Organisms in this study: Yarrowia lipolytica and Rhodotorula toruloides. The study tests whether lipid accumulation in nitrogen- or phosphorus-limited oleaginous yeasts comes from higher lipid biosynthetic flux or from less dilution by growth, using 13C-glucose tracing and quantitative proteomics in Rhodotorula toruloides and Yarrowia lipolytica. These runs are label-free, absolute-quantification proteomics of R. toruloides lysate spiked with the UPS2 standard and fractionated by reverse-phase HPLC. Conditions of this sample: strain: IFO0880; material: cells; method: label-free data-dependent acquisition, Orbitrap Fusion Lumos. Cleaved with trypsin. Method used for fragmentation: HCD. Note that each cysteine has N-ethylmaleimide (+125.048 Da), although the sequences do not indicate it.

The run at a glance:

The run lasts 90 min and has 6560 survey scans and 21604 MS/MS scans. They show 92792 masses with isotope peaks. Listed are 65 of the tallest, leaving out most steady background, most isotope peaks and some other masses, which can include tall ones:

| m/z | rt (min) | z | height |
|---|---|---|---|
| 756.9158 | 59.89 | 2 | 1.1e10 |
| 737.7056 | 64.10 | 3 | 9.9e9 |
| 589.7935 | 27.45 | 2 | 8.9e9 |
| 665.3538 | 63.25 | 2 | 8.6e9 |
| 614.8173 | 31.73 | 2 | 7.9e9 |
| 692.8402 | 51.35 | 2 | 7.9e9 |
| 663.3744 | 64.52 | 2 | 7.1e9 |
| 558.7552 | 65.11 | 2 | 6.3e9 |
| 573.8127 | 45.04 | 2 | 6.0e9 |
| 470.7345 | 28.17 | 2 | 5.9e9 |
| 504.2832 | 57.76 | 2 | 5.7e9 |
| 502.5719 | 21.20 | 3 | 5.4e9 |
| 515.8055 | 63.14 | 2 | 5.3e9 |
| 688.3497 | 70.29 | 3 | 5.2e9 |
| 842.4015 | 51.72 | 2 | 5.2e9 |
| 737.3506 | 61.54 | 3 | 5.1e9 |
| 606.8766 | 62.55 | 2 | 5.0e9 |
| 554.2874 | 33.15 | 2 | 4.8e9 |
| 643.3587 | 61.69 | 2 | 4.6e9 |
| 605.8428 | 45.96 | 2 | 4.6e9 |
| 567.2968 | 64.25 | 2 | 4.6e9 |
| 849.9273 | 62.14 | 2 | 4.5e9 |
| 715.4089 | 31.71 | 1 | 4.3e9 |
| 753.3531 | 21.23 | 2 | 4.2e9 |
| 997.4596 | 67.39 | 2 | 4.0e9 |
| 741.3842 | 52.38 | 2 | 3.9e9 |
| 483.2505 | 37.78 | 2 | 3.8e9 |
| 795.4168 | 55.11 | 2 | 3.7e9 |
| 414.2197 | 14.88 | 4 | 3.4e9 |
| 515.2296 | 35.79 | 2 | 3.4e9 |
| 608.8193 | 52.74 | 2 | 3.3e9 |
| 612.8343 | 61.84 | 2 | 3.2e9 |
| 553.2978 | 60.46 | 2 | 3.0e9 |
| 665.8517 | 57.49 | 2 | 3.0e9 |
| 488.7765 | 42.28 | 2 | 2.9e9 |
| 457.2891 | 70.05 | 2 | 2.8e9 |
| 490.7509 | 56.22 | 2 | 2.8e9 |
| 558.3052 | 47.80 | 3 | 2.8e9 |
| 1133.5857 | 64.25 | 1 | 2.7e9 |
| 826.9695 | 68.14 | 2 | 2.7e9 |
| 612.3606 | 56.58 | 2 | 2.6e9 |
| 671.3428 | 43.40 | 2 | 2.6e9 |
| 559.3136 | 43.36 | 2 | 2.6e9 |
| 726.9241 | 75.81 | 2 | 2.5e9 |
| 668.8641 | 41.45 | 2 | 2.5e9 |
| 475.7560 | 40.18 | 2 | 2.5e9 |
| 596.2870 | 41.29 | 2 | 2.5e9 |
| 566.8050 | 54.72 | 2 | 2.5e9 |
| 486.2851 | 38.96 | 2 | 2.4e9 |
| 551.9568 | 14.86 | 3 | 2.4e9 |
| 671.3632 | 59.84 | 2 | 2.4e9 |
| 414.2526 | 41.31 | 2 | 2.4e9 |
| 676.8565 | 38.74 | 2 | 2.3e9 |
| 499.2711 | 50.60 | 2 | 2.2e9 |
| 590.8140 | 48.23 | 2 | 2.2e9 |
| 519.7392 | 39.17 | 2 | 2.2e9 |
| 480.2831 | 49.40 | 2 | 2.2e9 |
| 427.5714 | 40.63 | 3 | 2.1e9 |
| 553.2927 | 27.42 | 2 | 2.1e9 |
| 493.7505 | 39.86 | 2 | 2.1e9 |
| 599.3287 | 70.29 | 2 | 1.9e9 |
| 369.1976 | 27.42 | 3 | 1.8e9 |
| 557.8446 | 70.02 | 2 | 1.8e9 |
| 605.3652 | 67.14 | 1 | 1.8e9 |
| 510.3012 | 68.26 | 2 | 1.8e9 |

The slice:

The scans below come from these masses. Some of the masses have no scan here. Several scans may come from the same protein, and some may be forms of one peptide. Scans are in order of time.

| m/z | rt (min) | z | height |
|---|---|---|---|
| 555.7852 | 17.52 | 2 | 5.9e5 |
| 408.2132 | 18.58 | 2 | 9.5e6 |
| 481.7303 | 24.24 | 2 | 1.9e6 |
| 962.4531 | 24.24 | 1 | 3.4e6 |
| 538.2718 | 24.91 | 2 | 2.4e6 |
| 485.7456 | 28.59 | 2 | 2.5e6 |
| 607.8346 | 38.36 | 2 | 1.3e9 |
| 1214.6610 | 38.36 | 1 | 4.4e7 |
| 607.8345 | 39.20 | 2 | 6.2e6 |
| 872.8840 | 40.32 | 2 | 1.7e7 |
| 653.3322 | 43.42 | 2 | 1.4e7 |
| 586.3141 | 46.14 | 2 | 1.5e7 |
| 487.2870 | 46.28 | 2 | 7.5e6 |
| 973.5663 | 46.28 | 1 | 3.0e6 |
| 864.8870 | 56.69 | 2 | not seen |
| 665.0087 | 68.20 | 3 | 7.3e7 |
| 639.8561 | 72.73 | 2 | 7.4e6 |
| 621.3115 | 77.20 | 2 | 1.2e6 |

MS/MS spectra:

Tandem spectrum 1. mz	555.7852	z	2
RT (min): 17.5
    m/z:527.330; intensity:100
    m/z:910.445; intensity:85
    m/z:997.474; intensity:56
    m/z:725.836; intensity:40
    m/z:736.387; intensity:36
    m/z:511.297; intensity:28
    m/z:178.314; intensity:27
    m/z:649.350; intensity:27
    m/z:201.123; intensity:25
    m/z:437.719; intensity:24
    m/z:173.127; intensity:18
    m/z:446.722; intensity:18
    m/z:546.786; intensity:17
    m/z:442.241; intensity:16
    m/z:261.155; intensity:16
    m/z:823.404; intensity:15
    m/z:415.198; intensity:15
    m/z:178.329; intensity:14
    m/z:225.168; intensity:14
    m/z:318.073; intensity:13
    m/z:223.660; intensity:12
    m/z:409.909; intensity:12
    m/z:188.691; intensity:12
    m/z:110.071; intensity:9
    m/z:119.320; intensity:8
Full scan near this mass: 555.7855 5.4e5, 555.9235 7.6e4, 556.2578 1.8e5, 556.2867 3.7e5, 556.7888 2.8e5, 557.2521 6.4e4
Likeliest peptide: LSSSSSTSLNK [almost certain, 99%]
Marked peaks:
mz,ion
261.155,y2+ +NK
649.350,y6+
736.387,y7+ +S
823.404,y8+ +S
910.445,y9+ +S
997.474,y10+ +S
201.123,b2+ +LS
446.722,y9-H2O++
173.127,a2+

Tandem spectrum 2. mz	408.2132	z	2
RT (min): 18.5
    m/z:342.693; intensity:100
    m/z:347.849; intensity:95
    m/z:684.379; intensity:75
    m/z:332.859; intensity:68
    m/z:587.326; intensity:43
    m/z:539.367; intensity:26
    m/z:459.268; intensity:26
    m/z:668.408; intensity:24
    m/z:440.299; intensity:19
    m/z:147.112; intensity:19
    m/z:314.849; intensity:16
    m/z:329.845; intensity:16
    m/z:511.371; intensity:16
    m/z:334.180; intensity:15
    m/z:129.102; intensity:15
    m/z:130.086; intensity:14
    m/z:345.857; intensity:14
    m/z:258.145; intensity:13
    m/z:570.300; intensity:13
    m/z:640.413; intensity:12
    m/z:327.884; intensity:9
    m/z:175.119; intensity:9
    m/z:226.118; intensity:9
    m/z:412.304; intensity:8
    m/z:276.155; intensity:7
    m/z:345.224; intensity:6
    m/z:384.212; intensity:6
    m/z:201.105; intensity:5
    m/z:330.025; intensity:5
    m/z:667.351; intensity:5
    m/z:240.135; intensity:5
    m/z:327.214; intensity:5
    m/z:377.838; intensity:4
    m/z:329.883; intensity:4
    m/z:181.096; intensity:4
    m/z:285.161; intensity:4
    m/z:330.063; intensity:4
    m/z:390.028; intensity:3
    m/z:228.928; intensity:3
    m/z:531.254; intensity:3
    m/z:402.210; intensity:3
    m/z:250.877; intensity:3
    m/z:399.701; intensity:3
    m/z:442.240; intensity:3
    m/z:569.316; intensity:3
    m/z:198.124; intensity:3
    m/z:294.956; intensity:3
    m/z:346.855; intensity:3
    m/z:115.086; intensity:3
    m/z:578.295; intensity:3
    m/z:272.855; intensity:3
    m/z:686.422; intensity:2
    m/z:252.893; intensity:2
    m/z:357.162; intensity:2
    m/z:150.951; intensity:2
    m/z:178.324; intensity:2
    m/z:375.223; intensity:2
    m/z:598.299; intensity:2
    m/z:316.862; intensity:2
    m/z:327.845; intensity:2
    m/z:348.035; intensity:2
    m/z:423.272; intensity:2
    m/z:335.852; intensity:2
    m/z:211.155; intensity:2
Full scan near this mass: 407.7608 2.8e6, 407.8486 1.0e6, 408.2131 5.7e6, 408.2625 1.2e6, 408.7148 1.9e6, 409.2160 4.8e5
Likeliest peptide: MPQNGIR [highly likely, 90%]
Marked peaks:
mz,ion
175.119,y1+ +R
345.224,y3+ +GI
459.268,y4+ +N
587.326,y5+ +Q
684.379,y6+ +P
342.693,y6++
357.162,b3+ +MPQ
327.214,y3-H2O+
442.240,y4-NH3+
570.300,y5-NH3+
667.351,y6-NH3+
334.180,y6-NH3++
201.105,a2+
399.701,precursor-NH3++

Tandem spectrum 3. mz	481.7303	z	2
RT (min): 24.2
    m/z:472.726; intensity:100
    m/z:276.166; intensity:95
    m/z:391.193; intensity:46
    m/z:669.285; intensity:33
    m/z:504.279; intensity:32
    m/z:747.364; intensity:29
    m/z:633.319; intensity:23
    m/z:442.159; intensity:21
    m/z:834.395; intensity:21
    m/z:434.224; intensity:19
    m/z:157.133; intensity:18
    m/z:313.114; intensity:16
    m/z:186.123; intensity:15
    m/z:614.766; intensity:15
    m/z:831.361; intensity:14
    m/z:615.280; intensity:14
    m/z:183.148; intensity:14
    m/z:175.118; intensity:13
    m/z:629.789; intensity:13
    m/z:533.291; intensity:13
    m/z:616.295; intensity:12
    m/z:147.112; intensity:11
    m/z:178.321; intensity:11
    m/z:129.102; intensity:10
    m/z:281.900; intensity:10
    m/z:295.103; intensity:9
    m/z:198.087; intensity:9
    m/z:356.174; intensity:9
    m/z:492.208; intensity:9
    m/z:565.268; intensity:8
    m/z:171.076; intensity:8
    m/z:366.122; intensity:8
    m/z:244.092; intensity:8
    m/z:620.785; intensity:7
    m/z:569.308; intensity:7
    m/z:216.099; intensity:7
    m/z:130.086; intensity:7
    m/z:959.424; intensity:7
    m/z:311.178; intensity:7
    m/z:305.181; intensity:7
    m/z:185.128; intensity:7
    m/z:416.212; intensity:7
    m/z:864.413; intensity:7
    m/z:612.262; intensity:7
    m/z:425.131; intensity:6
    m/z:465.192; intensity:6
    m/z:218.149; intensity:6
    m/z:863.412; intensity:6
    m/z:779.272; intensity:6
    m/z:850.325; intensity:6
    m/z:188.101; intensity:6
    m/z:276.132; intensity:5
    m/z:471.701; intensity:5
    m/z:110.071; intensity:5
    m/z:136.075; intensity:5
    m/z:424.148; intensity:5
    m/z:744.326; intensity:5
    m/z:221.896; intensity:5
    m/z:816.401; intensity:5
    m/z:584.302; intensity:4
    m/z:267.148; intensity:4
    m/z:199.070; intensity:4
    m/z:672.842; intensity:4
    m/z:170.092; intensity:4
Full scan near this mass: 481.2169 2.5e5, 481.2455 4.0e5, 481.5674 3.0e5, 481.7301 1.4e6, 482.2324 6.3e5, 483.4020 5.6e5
Likeliest peptide: QSNELDTR [almost certain, 99%]
Marked peaks:
mz,ion
175.118,y1+ +R
276.166,y2+ +T
391.193,y3+ +D
504.279,y4+ +L
633.319,y5+ +E
747.364,y6+ +N
834.395,y7+ +S
216.099,b2+ +QS
616.295,y5-NH3+
198.087,b2-H2O+
199.070,b2-NH3+
313.114,b3-NH3+
442.159,b4-NH3+
669.285,b6-H2O+
188.101,a2+
472.726,precursor-H2O++
244.092,internal NE

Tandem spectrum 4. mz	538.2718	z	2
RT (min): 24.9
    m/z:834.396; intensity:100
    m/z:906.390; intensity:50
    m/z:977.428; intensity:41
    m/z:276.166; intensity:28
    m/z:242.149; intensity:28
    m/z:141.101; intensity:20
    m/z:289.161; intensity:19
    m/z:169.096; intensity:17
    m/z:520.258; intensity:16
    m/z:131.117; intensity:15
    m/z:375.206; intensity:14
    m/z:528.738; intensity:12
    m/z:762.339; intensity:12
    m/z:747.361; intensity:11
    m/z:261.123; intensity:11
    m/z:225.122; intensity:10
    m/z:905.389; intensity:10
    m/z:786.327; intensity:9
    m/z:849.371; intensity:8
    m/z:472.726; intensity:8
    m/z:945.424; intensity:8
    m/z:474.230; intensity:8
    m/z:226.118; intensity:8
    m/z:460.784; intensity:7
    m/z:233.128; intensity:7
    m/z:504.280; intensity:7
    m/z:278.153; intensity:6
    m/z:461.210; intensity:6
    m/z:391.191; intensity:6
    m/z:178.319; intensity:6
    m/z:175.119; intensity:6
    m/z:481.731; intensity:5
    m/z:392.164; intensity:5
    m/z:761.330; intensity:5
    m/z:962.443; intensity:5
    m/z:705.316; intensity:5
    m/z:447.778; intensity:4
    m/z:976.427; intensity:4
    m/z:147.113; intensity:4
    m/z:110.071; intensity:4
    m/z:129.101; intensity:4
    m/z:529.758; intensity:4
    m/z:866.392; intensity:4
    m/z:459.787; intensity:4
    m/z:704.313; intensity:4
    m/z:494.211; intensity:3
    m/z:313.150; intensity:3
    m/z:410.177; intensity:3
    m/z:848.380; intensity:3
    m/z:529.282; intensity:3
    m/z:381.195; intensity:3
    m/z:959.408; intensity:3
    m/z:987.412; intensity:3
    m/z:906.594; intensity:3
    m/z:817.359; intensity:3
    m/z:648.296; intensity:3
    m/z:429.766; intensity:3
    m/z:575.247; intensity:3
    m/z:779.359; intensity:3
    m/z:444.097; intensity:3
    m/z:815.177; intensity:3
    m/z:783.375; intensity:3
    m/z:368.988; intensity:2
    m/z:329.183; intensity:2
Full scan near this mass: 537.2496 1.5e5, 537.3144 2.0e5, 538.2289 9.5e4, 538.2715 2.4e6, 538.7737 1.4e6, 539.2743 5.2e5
Compared with scan 3, this peptide measures about 113.08 Da heavier. Recurring here: scan 3's y1+, y2+, y3+, y4+, y6+ and y7+. Moved by the same mass: that scan's b2+ to 329.183 (b3+ here).
Likeliest peptide: LQSNELDTR [almost certain, 99%]
Marked peaks:
mz,ion
175.119,y1+ +R
276.166,y2+ +T
391.191,y3+ +D
504.280,y4+ +L
747.361,y6+ +NE
834.396,y7+ +S
962.443,y8+ +Q
481.731,y8++
242.149,b2+ +LQ
329.183,b3+ +S
817.359,y7-NH3+
945.424,y8-NH3+
472.726,y8-H2O++
225.122,b2-NH3+
529.758,precursor-NH3++

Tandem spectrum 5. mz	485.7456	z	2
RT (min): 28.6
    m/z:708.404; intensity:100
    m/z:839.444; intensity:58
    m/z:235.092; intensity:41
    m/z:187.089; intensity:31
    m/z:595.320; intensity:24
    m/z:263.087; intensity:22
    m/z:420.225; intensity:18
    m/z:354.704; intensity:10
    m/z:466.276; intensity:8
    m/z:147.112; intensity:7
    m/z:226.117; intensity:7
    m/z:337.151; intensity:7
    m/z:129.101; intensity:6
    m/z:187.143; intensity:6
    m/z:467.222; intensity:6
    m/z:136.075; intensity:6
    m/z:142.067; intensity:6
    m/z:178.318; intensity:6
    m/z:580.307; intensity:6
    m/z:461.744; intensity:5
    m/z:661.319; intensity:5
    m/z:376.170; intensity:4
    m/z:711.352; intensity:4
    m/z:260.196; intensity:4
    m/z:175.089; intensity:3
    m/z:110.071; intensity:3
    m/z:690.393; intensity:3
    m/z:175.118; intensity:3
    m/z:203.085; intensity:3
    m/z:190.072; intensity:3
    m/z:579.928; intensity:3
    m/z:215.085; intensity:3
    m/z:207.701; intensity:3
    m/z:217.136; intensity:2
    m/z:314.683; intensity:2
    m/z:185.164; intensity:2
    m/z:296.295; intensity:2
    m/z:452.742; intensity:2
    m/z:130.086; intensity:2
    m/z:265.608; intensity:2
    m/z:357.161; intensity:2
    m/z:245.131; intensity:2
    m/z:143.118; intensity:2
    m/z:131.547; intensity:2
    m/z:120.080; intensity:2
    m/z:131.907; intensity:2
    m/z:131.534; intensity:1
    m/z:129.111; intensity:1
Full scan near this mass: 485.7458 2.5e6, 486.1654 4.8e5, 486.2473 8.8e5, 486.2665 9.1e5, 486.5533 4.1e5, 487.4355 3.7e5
Likeliest peptide: MMLERYK [almost certain, 99%]
Marked peaks:
mz,ion
147.112,y1+ +K
466.276,y3+ +RY
595.320,y4+ +E
708.404,y5+ +L
354.704,y5++
839.444,y6+ +M
420.225,y6++
263.087,b2+ +MM
376.170,b3+ +L
661.319,b5+ +ER
129.101,y1-H2O+
130.086,y1-NH3+
690.393,y5-H2O+
235.092,a2+
217.136,internal ML-CO
245.131,internal ML
136.075,Y immonium

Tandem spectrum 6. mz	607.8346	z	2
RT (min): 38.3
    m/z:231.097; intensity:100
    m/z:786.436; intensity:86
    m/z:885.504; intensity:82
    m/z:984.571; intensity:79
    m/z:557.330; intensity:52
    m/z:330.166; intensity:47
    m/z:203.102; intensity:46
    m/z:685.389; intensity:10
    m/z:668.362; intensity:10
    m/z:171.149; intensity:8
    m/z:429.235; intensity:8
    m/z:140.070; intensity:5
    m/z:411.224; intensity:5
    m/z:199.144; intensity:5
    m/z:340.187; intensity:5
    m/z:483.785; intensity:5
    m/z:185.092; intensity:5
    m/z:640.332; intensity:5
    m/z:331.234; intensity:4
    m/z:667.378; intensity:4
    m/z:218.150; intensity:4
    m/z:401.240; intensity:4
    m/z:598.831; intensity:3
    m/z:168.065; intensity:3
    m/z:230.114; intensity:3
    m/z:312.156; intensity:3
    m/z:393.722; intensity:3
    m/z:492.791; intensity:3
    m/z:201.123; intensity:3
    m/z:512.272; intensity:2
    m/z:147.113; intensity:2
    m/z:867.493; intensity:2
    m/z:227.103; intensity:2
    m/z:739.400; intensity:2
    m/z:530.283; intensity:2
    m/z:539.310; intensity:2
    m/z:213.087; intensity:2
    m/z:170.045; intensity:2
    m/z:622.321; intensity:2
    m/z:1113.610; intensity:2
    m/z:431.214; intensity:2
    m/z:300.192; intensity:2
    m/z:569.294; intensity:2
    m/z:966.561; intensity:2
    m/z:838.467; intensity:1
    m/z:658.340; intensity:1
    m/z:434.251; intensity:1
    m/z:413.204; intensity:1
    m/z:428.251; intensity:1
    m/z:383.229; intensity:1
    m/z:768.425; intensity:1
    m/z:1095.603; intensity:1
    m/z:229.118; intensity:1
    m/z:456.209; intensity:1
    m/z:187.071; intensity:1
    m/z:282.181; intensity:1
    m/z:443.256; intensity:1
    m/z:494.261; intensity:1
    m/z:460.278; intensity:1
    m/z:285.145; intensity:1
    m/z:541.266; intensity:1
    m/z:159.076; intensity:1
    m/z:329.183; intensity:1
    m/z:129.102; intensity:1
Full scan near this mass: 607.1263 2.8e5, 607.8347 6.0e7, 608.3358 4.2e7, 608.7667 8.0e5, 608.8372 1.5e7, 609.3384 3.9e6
Likeliest peptide: TEVVTQPELAK [almost certain, 99%]
Marked peaks:
mz,ion
147.113,y1+ +K
218.150,y2+ +A
331.234,y3+ +L
460.278,y4+ +E
557.330,y5+ +P
685.389,y6+ +Q
786.436,y7+ +T
393.722,y7++
885.504,y8+ +V
443.256,y8++
984.571,y9+ +V
492.791,y9++
1113.610,y10+ +E
231.097,b2+ +TE
330.166,b3+ +V
429.235,b4+ +V
530.283,b5+ +T
658.340,b6+ +Q
129.102,y1-H2O+
201.123,y2-NH3+
667.378,y6-H2O+
668.362,y6-NH3+
768.425,y7-H2O+
867.493,y8-H2O+
434.251,y8-H2O++
966.561,y9-H2O+
483.785,y9-H2O++
1095.603,y10-H2O+
213.087,b2-H2O+
312.156,b3-H2O+
411.224,b4-H2O+
512.272,b5-H2O+
640.332,b6-H2O+
203.102,a2+
401.240,a4+
598.831,precursor-H2O++
171.149,internal VV-CO
199.144,internal VV
227.103,internal PE
229.118,internal EV
230.114,internal TQ
282.181,internal VVT-H2O
300.192,internal VVT
329.183,internal VTQ
340.187,internal PEL
428.251,internal VVTQ
456.209,internal TQPE

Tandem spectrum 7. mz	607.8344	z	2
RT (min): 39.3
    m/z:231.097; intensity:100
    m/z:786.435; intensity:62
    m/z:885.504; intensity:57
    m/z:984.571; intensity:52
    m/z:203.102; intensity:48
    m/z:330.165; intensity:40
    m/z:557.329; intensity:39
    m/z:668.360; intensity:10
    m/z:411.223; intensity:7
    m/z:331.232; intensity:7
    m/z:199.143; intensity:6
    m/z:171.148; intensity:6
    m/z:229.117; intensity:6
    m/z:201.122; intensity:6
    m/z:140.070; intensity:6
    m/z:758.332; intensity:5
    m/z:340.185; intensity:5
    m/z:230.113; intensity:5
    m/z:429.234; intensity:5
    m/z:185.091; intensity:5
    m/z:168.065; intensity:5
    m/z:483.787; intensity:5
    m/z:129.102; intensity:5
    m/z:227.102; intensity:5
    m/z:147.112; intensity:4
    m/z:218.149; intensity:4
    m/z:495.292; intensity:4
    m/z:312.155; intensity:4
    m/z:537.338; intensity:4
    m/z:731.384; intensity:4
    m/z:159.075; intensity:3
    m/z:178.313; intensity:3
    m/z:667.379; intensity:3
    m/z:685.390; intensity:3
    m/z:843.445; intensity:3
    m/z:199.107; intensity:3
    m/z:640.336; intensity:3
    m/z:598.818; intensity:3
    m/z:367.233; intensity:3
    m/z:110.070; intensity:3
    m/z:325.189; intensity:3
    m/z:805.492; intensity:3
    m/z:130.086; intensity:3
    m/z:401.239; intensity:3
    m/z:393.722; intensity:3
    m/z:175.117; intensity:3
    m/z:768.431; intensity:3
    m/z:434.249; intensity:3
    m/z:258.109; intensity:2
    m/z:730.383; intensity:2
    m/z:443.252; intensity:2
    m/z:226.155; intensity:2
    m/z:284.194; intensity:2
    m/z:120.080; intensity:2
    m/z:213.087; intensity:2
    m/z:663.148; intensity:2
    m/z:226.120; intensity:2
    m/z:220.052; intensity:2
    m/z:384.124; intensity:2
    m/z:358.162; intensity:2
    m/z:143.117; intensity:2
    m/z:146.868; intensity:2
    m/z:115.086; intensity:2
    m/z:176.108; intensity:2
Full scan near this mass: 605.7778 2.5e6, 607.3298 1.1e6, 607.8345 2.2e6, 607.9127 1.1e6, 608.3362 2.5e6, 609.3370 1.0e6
Same precursor as scan 6. Recurring here: scan 6's y3+, y5+, y6+, y7+, y7++, y8+, y8++ and y9+.
Likeliest peptide: TEVVTQPELAK [almost certain, 99%]
Marked peaks:
mz,ion
147.112,y1+ +K
218.149,y2+ +A
331.232,y3+ +L
557.329,y5+ +PE
685.390,y6+ +Q
786.435,y7+ +T
393.722,y7++
885.504,y8+ +V
443.252,y8++
984.571,y9+ +V
231.097,b2+ +TE
330.165,b3+ +V
429.234,b4+ +V
129.102,y1-H2O+
130.086,y1-NH3+
201.122,y2-NH3+
667.379,y6-H2O+
668.360,y6-NH3+
768.431,y7-H2O+
434.249,y8-H2O++
483.787,y9-H2O++
213.087,b2-H2O+
312.155,b3-H2O+
411.223,b4-H2O+
640.336,b6-H2O+
203.102,a2+
401.239,a4+
171.148,internal VV-CO
199.107,internal PE-CO
199.143,internal VV
226.120,internal QP
227.102,internal PE
229.117,internal EV
230.113,internal TQ
340.185,internal PEL

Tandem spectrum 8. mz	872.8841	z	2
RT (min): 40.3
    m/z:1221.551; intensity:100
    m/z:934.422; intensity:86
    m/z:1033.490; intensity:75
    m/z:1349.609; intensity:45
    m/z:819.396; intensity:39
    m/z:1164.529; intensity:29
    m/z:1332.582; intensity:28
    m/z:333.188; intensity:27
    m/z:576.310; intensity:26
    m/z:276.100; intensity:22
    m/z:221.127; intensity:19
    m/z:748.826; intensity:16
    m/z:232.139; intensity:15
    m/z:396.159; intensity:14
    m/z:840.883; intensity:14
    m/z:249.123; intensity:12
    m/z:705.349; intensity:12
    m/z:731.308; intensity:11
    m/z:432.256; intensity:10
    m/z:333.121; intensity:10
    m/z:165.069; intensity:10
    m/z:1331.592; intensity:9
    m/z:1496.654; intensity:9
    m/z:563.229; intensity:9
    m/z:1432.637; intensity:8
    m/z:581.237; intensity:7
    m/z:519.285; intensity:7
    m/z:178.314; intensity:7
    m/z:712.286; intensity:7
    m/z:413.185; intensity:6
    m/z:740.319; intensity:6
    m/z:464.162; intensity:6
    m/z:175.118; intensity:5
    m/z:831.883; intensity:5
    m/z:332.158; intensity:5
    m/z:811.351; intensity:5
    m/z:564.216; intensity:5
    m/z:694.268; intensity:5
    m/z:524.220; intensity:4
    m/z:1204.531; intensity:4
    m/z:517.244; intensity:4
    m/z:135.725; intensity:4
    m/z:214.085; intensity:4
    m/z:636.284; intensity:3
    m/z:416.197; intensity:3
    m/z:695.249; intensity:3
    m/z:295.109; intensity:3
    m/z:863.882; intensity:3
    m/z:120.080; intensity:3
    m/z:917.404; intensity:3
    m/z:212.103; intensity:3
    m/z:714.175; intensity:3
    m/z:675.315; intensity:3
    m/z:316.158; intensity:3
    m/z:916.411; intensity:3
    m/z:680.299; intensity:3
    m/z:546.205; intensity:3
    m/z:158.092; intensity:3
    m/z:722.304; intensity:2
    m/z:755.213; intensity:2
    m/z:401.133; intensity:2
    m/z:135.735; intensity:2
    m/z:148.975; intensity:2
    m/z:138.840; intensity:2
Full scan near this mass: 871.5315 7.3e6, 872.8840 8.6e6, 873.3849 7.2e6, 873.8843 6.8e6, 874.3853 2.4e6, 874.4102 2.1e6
Likeliest peptide: TFM[Oxidation]QGMVDNEGSVTGR [almost certain, 99%]
Marked peaks:
mz,ion
175.118,y1+ +R
232.139,y2+ +G
333.188,y3+ +T
432.256,y4+ +V
519.285,y5+ +S
576.310,y6+ +G
705.349,y7+ +E
819.396,y8+ +N
934.422,y9+ +D
1033.490,y10+ +V
517.244,y10++
1164.529,y11+ +M
1221.551,y12+ +G
1349.609,y13+ +Q
675.315,y13++
1496.654,y14+ +M[Oxidation]
748.826,y14++
249.123,b2+ +TF
396.159,b3+ +M[Oxidation]
524.220,b4+ +Q
581.237,b5+ +G
712.286,b6+ +M
811.351,b7+ +V
158.092,y1-NH3+
316.158,y3-NH3+
916.411,y9-H2O+
917.404,y9-NH3+
1204.531,y12-NH3+
1331.592,y13-H2O+
1332.582,y13-NH3+
740.319,y14-NH3++
332.158,b3-CH4SO+
563.229,b5-H2O+
564.216,b5-NH3+
694.268,b6-H2O+
695.249,b6-NH3+
221.127,a2+
840.883,precursor-CH4SO++
863.882,precursor-H2O++
276.100,internal M[Oxidation]Q
295.109,internal FM[Oxidation]
333.121,internal M[Oxidation]QG
416.197,internal QGMV
464.162,internal M[Oxidation]QGM
120.080,F immonium

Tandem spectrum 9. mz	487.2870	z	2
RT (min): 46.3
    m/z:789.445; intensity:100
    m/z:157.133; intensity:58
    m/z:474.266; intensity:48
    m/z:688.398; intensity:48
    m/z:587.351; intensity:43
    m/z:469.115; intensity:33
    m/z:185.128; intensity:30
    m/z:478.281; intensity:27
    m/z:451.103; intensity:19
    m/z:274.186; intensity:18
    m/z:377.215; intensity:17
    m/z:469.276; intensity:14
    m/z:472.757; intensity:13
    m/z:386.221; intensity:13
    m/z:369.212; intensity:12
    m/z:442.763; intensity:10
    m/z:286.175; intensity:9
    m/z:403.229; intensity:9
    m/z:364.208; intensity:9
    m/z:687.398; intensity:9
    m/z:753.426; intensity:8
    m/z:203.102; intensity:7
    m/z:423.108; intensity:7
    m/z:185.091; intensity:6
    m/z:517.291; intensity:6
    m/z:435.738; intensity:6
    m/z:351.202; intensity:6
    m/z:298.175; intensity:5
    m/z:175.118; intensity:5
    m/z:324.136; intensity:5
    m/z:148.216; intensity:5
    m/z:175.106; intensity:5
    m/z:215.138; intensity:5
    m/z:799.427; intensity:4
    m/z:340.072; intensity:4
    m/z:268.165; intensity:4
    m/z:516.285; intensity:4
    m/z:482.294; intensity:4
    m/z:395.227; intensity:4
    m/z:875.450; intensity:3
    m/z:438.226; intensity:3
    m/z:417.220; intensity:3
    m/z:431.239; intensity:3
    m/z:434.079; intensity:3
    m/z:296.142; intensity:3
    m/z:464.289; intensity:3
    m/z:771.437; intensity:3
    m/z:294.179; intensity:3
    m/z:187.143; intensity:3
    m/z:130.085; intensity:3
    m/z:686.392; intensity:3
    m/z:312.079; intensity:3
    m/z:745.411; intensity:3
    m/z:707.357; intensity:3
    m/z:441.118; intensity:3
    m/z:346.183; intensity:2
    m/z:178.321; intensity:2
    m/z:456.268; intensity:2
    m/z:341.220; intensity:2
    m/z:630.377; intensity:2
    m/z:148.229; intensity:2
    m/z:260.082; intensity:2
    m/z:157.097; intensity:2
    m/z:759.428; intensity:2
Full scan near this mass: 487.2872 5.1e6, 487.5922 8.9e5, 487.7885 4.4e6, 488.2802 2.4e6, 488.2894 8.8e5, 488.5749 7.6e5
Likeliest peptide: ALTTLAEVR [almost certain, 99%]
Marked peaks:
mz,ion
175.118,y1+ +R
274.186,y2+ +V
403.229,y3+ +E
474.266,y4+ +A
587.351,y5+ +L
294.179,y5++
688.398,y6+ +T
789.445,y7+ +T
395.227,y7++
185.128,b2+ +AL
286.175,b3+ +T
771.437,y7-H2O+
386.221,y7-H2O++
442.763,y8-H2O++
268.165,b3-H2O+
369.212,b4-H2O+
482.294,b5-H2O+
157.133,a2+
478.281,precursor-H2O++
175.106,internal TT-CO
185.091,internal TT-H2O
187.143,internal LT-CO
203.102,internal TT
215.138,internal LT

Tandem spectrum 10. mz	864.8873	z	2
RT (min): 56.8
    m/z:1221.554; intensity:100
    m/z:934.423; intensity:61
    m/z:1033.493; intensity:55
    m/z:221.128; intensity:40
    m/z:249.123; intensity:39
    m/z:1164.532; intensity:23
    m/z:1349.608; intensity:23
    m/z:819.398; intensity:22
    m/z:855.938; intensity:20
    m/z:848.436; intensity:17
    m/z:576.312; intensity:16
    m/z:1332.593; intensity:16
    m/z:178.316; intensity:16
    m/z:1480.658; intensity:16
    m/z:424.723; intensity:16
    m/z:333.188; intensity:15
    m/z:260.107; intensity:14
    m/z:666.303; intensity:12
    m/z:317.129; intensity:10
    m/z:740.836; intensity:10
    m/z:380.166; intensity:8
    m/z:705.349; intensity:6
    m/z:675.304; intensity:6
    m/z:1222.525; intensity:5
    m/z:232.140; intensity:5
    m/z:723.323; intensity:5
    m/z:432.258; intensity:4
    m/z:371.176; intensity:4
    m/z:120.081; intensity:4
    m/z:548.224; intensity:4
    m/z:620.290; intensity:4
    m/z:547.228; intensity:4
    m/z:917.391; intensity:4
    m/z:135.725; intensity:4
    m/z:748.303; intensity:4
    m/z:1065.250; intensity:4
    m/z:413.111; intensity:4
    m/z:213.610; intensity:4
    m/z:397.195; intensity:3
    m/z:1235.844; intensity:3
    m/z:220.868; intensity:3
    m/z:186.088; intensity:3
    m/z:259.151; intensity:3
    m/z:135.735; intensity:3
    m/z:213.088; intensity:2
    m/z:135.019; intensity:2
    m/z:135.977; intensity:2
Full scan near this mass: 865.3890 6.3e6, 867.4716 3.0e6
Compared with scan 8, this peptide measures about 15.99 Da lighter. The peaks in common include that scan's y7+, y8+, y9+, y10+, y11+, y12+, y13+ and y13++. Moved by the same mass, divided by the ion's charge: scan 8's b3+ to 380.166, y14+ to 1480.658, y14++ to 740.836.
Likeliest peptide: TFMQGMVDNEGSVTGR [almost certain, 99%]
Marked peaks:
mz,ion
232.140,y2+ +GR
333.188,y3+ +T
432.258,y4+ +V
576.312,y6+ +GS
705.349,y7+ +E
819.398,y8+ +N
934.423,y9+ +D
1033.493,y10+ +V
1164.532,y11+ +M
1221.554,y12+ +G
1349.608,y13+ +Q
675.304,y13++
1480.658,y14+ +M
740.836,y14++
249.123,b2+ +TF
380.166,b3+ +M
917.391,y9-NH3+
1332.593,y13-NH3+
666.303,y13-H2O++
547.228,b5-H2O+
548.224,b5-NH3+
221.128,a2+
186.088,internal QG
260.107,internal MQ
317.129,internal MQG
120.081,F immonium

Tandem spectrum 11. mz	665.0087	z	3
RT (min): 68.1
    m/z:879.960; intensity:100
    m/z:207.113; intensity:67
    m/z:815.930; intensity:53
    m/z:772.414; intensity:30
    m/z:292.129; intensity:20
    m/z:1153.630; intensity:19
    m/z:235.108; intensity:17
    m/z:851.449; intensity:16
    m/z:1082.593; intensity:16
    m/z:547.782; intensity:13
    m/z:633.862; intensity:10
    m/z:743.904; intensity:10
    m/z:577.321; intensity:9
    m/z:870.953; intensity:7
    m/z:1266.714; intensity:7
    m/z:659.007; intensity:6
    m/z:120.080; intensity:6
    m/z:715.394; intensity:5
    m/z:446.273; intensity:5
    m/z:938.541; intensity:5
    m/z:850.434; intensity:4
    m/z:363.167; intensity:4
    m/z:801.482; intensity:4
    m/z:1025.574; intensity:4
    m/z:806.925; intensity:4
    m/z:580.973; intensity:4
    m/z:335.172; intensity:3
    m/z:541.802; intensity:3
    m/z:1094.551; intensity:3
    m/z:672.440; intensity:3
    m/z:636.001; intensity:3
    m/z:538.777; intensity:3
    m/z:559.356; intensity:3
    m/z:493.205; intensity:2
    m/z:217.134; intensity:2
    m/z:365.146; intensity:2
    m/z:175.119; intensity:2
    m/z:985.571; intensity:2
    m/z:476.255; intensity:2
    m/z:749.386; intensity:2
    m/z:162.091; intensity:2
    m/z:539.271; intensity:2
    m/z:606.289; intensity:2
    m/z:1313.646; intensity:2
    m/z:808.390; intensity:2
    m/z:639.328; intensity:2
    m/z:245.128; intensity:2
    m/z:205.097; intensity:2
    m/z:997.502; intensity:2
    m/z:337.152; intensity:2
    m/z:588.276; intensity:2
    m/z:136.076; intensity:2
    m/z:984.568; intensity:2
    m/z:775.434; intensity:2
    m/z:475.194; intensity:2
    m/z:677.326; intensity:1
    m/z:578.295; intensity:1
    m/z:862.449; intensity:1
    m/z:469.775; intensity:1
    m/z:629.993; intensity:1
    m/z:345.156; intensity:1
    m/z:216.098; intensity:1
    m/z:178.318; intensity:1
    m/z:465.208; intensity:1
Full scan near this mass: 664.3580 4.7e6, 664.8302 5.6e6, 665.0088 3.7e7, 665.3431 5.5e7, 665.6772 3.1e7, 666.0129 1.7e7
Likeliest peptide: SFGASGGYIAGSHELISALR [almost certain, 99%]
Marked peaks:
mz,ion
175.119,y1+ +R
446.273,y4+ +SAL
559.356,y5+ +I
672.440,y6+ +L
801.482,y7+ +E
938.541,y8+ +H
469.775,y8++
1025.574,y9+ +S
1082.593,y10+ +G
541.802,y10++
1153.630,y11+ +A
577.321,y11++
1266.714,y12+ +I
633.862,y12++
715.394,y13++ +Y
743.904,y14++ +G
772.414,y15++ +G
815.930,y16++ +S
851.449,y17++ +A
879.960,y18++ +G
636.001,y19+++ +F
235.108,b2+ +SF
292.129,b3+ +G
363.167,b4+ +A
806.925,y16-H2O++
870.953,y18-H2O++
345.156,b4-H2O+
207.113,a2+
335.172,a4+
659.007,precursor-H2O+++
205.097,internal FG
216.098,internal GAS
365.146,internal SGGY
120.080,F immonium
136.076,Y immonium

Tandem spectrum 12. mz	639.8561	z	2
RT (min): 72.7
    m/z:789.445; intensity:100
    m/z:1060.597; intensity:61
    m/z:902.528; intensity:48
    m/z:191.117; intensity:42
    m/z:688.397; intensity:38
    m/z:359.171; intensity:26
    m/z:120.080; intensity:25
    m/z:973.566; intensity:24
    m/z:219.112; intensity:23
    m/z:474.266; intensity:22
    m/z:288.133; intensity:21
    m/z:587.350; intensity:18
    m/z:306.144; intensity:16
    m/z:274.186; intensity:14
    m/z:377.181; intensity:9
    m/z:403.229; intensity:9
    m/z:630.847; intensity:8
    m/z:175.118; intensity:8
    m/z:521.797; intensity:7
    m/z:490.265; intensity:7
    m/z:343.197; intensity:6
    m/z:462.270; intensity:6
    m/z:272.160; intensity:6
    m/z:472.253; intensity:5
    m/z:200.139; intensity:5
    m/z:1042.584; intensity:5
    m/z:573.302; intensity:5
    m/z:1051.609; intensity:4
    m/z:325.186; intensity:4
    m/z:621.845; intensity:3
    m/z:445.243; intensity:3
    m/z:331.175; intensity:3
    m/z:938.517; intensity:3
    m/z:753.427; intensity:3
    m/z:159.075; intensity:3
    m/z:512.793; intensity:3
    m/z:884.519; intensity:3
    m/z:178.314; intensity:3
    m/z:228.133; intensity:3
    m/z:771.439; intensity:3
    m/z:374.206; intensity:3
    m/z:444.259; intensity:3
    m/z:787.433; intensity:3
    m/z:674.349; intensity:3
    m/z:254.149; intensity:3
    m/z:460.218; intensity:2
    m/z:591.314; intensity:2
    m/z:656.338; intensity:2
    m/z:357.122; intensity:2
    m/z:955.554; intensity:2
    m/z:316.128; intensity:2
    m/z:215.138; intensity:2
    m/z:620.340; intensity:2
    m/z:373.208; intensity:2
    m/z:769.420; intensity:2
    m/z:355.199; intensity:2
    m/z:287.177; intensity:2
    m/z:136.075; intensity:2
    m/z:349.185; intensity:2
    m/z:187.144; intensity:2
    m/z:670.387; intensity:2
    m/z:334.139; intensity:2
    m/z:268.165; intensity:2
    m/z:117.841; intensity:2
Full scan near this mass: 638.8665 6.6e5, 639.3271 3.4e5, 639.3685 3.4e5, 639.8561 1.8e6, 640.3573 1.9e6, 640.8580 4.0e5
Against scan 9, the neutral mass is about 305.14 Da heavier. Recurring here: scan 9's y1+, y2+, y3+, y4+, y5+, y6+ and y7+. Shifted by that mass: scan 9's b2+ to 490.265 (b5+ here), b3+ to 591.314 (b6+ here).
Likeliest peptide: AFSALTTLAEVR [almost certain, 99%]
Marked peaks:
mz,ion
175.118,y1+ +R
274.186,y2+ +V
403.229,y3+ +E
474.266,y4+ +A
587.350,y5+ +L
688.397,y6+ +T
789.445,y7+ +T
902.528,y8+ +L
973.566,y9+ +A
1060.597,y10+ +S
219.112,b2+ +AF
306.144,b3+ +S
377.181,b4+ +A
490.265,b5+ +L
591.314,b6+ +T
670.387,y6-H2O+
771.439,y7-H2O+
884.519,y8-H2O+
955.554,y9-H2O+
1042.584,y10-H2O+
521.797,y10-H2O++
288.133,b3-H2O+
359.171,b4-H2O+
472.253,b5-H2O+
573.302,b6-H2O+
674.349,b7-H2O+
787.433,b8-H2O+
191.117,a2+
349.185,a4+
462.270,a5+
630.847,precursor-H2O++
159.075,internal SA
187.144,internal LT-CO
215.138,internal LT
254.149,internal SAL-H2O
272.160,internal SAL
373.208,internal SALT
120.080,F immonium

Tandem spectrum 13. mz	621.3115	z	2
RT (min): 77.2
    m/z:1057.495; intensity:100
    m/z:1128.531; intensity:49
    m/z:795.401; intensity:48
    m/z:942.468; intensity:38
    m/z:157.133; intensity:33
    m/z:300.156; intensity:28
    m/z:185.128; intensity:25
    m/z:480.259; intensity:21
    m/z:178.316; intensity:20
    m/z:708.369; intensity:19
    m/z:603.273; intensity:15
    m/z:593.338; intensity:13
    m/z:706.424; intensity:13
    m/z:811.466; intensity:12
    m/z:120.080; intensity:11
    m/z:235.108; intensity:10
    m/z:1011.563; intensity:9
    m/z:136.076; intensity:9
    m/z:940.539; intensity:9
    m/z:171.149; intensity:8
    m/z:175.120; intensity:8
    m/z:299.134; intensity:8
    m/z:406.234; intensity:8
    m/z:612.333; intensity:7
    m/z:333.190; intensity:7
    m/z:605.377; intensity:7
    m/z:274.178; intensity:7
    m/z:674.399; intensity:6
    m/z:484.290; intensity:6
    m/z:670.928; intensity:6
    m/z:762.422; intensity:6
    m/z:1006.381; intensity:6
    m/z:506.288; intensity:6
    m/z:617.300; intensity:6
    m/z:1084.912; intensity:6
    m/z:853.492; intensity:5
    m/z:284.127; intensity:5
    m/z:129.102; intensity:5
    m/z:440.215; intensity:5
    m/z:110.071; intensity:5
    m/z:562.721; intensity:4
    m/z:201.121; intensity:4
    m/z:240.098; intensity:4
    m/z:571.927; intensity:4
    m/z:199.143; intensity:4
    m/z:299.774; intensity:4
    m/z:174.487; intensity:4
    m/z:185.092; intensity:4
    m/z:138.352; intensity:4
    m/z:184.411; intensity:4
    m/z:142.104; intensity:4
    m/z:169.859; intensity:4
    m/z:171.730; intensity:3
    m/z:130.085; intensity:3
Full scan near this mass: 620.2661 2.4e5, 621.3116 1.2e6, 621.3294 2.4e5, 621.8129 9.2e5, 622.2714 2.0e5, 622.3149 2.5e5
Likeliest peptide: IADFSDIFTGR [almost certain, 99%]
Marked peaks:
mz,ion
175.120,y1+ +R
333.190,y3+ +TG
480.259,y4+ +F
593.338,y5+ +I
708.369,y6+ +D
795.401,y7+ +S
942.468,y8+ +F
1057.495,y9+ +D
1128.531,y10+ +A
185.128,b2+ +IA
300.156,b3+ +D
157.133,a2+
235.108,internal FS
120.080,F immonium

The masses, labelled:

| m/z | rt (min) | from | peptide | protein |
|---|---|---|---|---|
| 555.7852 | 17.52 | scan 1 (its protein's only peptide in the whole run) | LSSSSSTSLNK | BY PROTMAP: gi|472588549|gb|EMS26021.1| DUF726 domain protein [Rhodosporidium toruloides NP11] gi|647396338|emb|CDR38427.1| RHTO0S03e09406g1_1 [Rhodosporidium toruloides] (A0A0K3C703) (rests on one peptide) |
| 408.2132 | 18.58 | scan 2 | MPQNGIR | BY PROTMAP: gi|342320572|gb|EGU12512.1| putative Ran GTPase activator [Rhodotorula glutinis ATCC 204091] (A0A0K3CDJ9) |
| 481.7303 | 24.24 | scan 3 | QSNELDTR | BY PROTMAP: gi|342320572|gb|EGU12512.1| putative Ran GTPase activator [Rhodotorula glutinis ATCC 204091] (A0A0K3CDJ9) |
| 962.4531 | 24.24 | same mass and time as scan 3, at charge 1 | QSNELDTR | BY PROTMAP: gi|342320572|gb|EGU12512.1| putative Ran GTPase activator [Rhodotorula glutinis ATCC 204091] (A0A0K3CDJ9) |
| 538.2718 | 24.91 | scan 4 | LQSNELDTR | BY PROTMAP: gi|342320572|gb|EGU12512.1| putative Ran GTPase activator [Rhodotorula glutinis ATCC 204091] (A0A0K3CDJ9) |
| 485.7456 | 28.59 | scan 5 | MMLERYK | serine C-palmitoyltransferase (A0A0K3CLU2) |
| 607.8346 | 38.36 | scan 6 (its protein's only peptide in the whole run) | TEVVTQPELAK | Uncharacterized protein (A0A0K3CCI6) (rests on one peptide) |
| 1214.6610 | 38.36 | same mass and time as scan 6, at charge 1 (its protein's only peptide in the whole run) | TEVVTQPELAK | Uncharacterized protein (A0A0K3CCI6) (rests on one peptide) |
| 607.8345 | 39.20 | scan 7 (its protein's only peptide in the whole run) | TEVVTQPELAK | Uncharacterized protein (A0A0K3CCI6) (rests on one peptide) |
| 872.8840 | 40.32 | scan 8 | TFM[Oxidation]QGMVDNEGSVTGR | BY PROTMAP: gi|472583183|gb|EMS20837.1| mitochondrial import receptor subunit TOM40 [Rhodosporidium toruloides NP11] gi|647397407|emb|CDR40390.1| RHTO0S05e02762g1_1 [Rhodosporidium toruloides] (A0A0K3CK86) |
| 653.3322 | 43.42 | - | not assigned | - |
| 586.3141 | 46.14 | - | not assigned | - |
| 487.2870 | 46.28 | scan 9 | ALTTLAEVR | BY PROTMAP: gi|342320572|gb|EGU12512.1| putative Ran GTPase activator [Rhodotorula glutinis ATCC 204091] (A0A0K3CDJ9) |
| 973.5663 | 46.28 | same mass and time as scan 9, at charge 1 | ALTTLAEVR | BY PROTMAP: gi|342320572|gb|EGU12512.1| putative Ran GTPase activator [Rhodotorula glutinis ATCC 204091] (A0A0K3CDJ9) |
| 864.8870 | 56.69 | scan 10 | TFMQGMVDNEGSVTGR | BY PROTMAP: gi|472583183|gb|EMS20837.1| mitochondrial import receptor subunit TOM40 [Rhodosporidium toruloides NP11] gi|647397407|emb|CDR40390.1| RHTO0S05e02762g1_1 [Rhodosporidium toruloides] (A0A0K3CK86) |
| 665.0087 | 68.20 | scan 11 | SFGASGGYIAGSHELISALR | serine C-palmitoyltransferase (A0A0K3CLU2) |
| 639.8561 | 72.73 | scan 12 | AFSALTTLAEVR | BY PROTMAP: gi|342320572|gb|EGU12512.1| putative Ran GTPase activator [Rhodotorula glutinis ATCC 204091] (A0A0K3CDJ9) |
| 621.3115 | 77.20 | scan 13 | IADFSDIFTGR | BY PROTMAP: gi|342320572|gb|EGU12512.1| putative Ran GTPase activator [Rhodotorula glutinis ATCC 204091] (A0A0K3CDJ9) |

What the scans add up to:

- Scans 2, 3, 4, 9, 12 and 13: 6 peptides of BY PROTMAP: gi|342320572|gb|EGU12512.1| putative Ran GTPase activator [Rhodotorula glutinis ATCC 204091] (FGENESH: predicted gene_7.25, A0A0K3CDJ9). These scans cover residues 62-72, 191-209 and 289-297 of its 404 residues.
- Scans 5 and 11: 2 peptides of serine C-palmitoyltransferase (FGENESH: predicted gene_10.103, A0A0K3CLU2). These scans cover residues 550-569 and 671-677 of its 747 residues.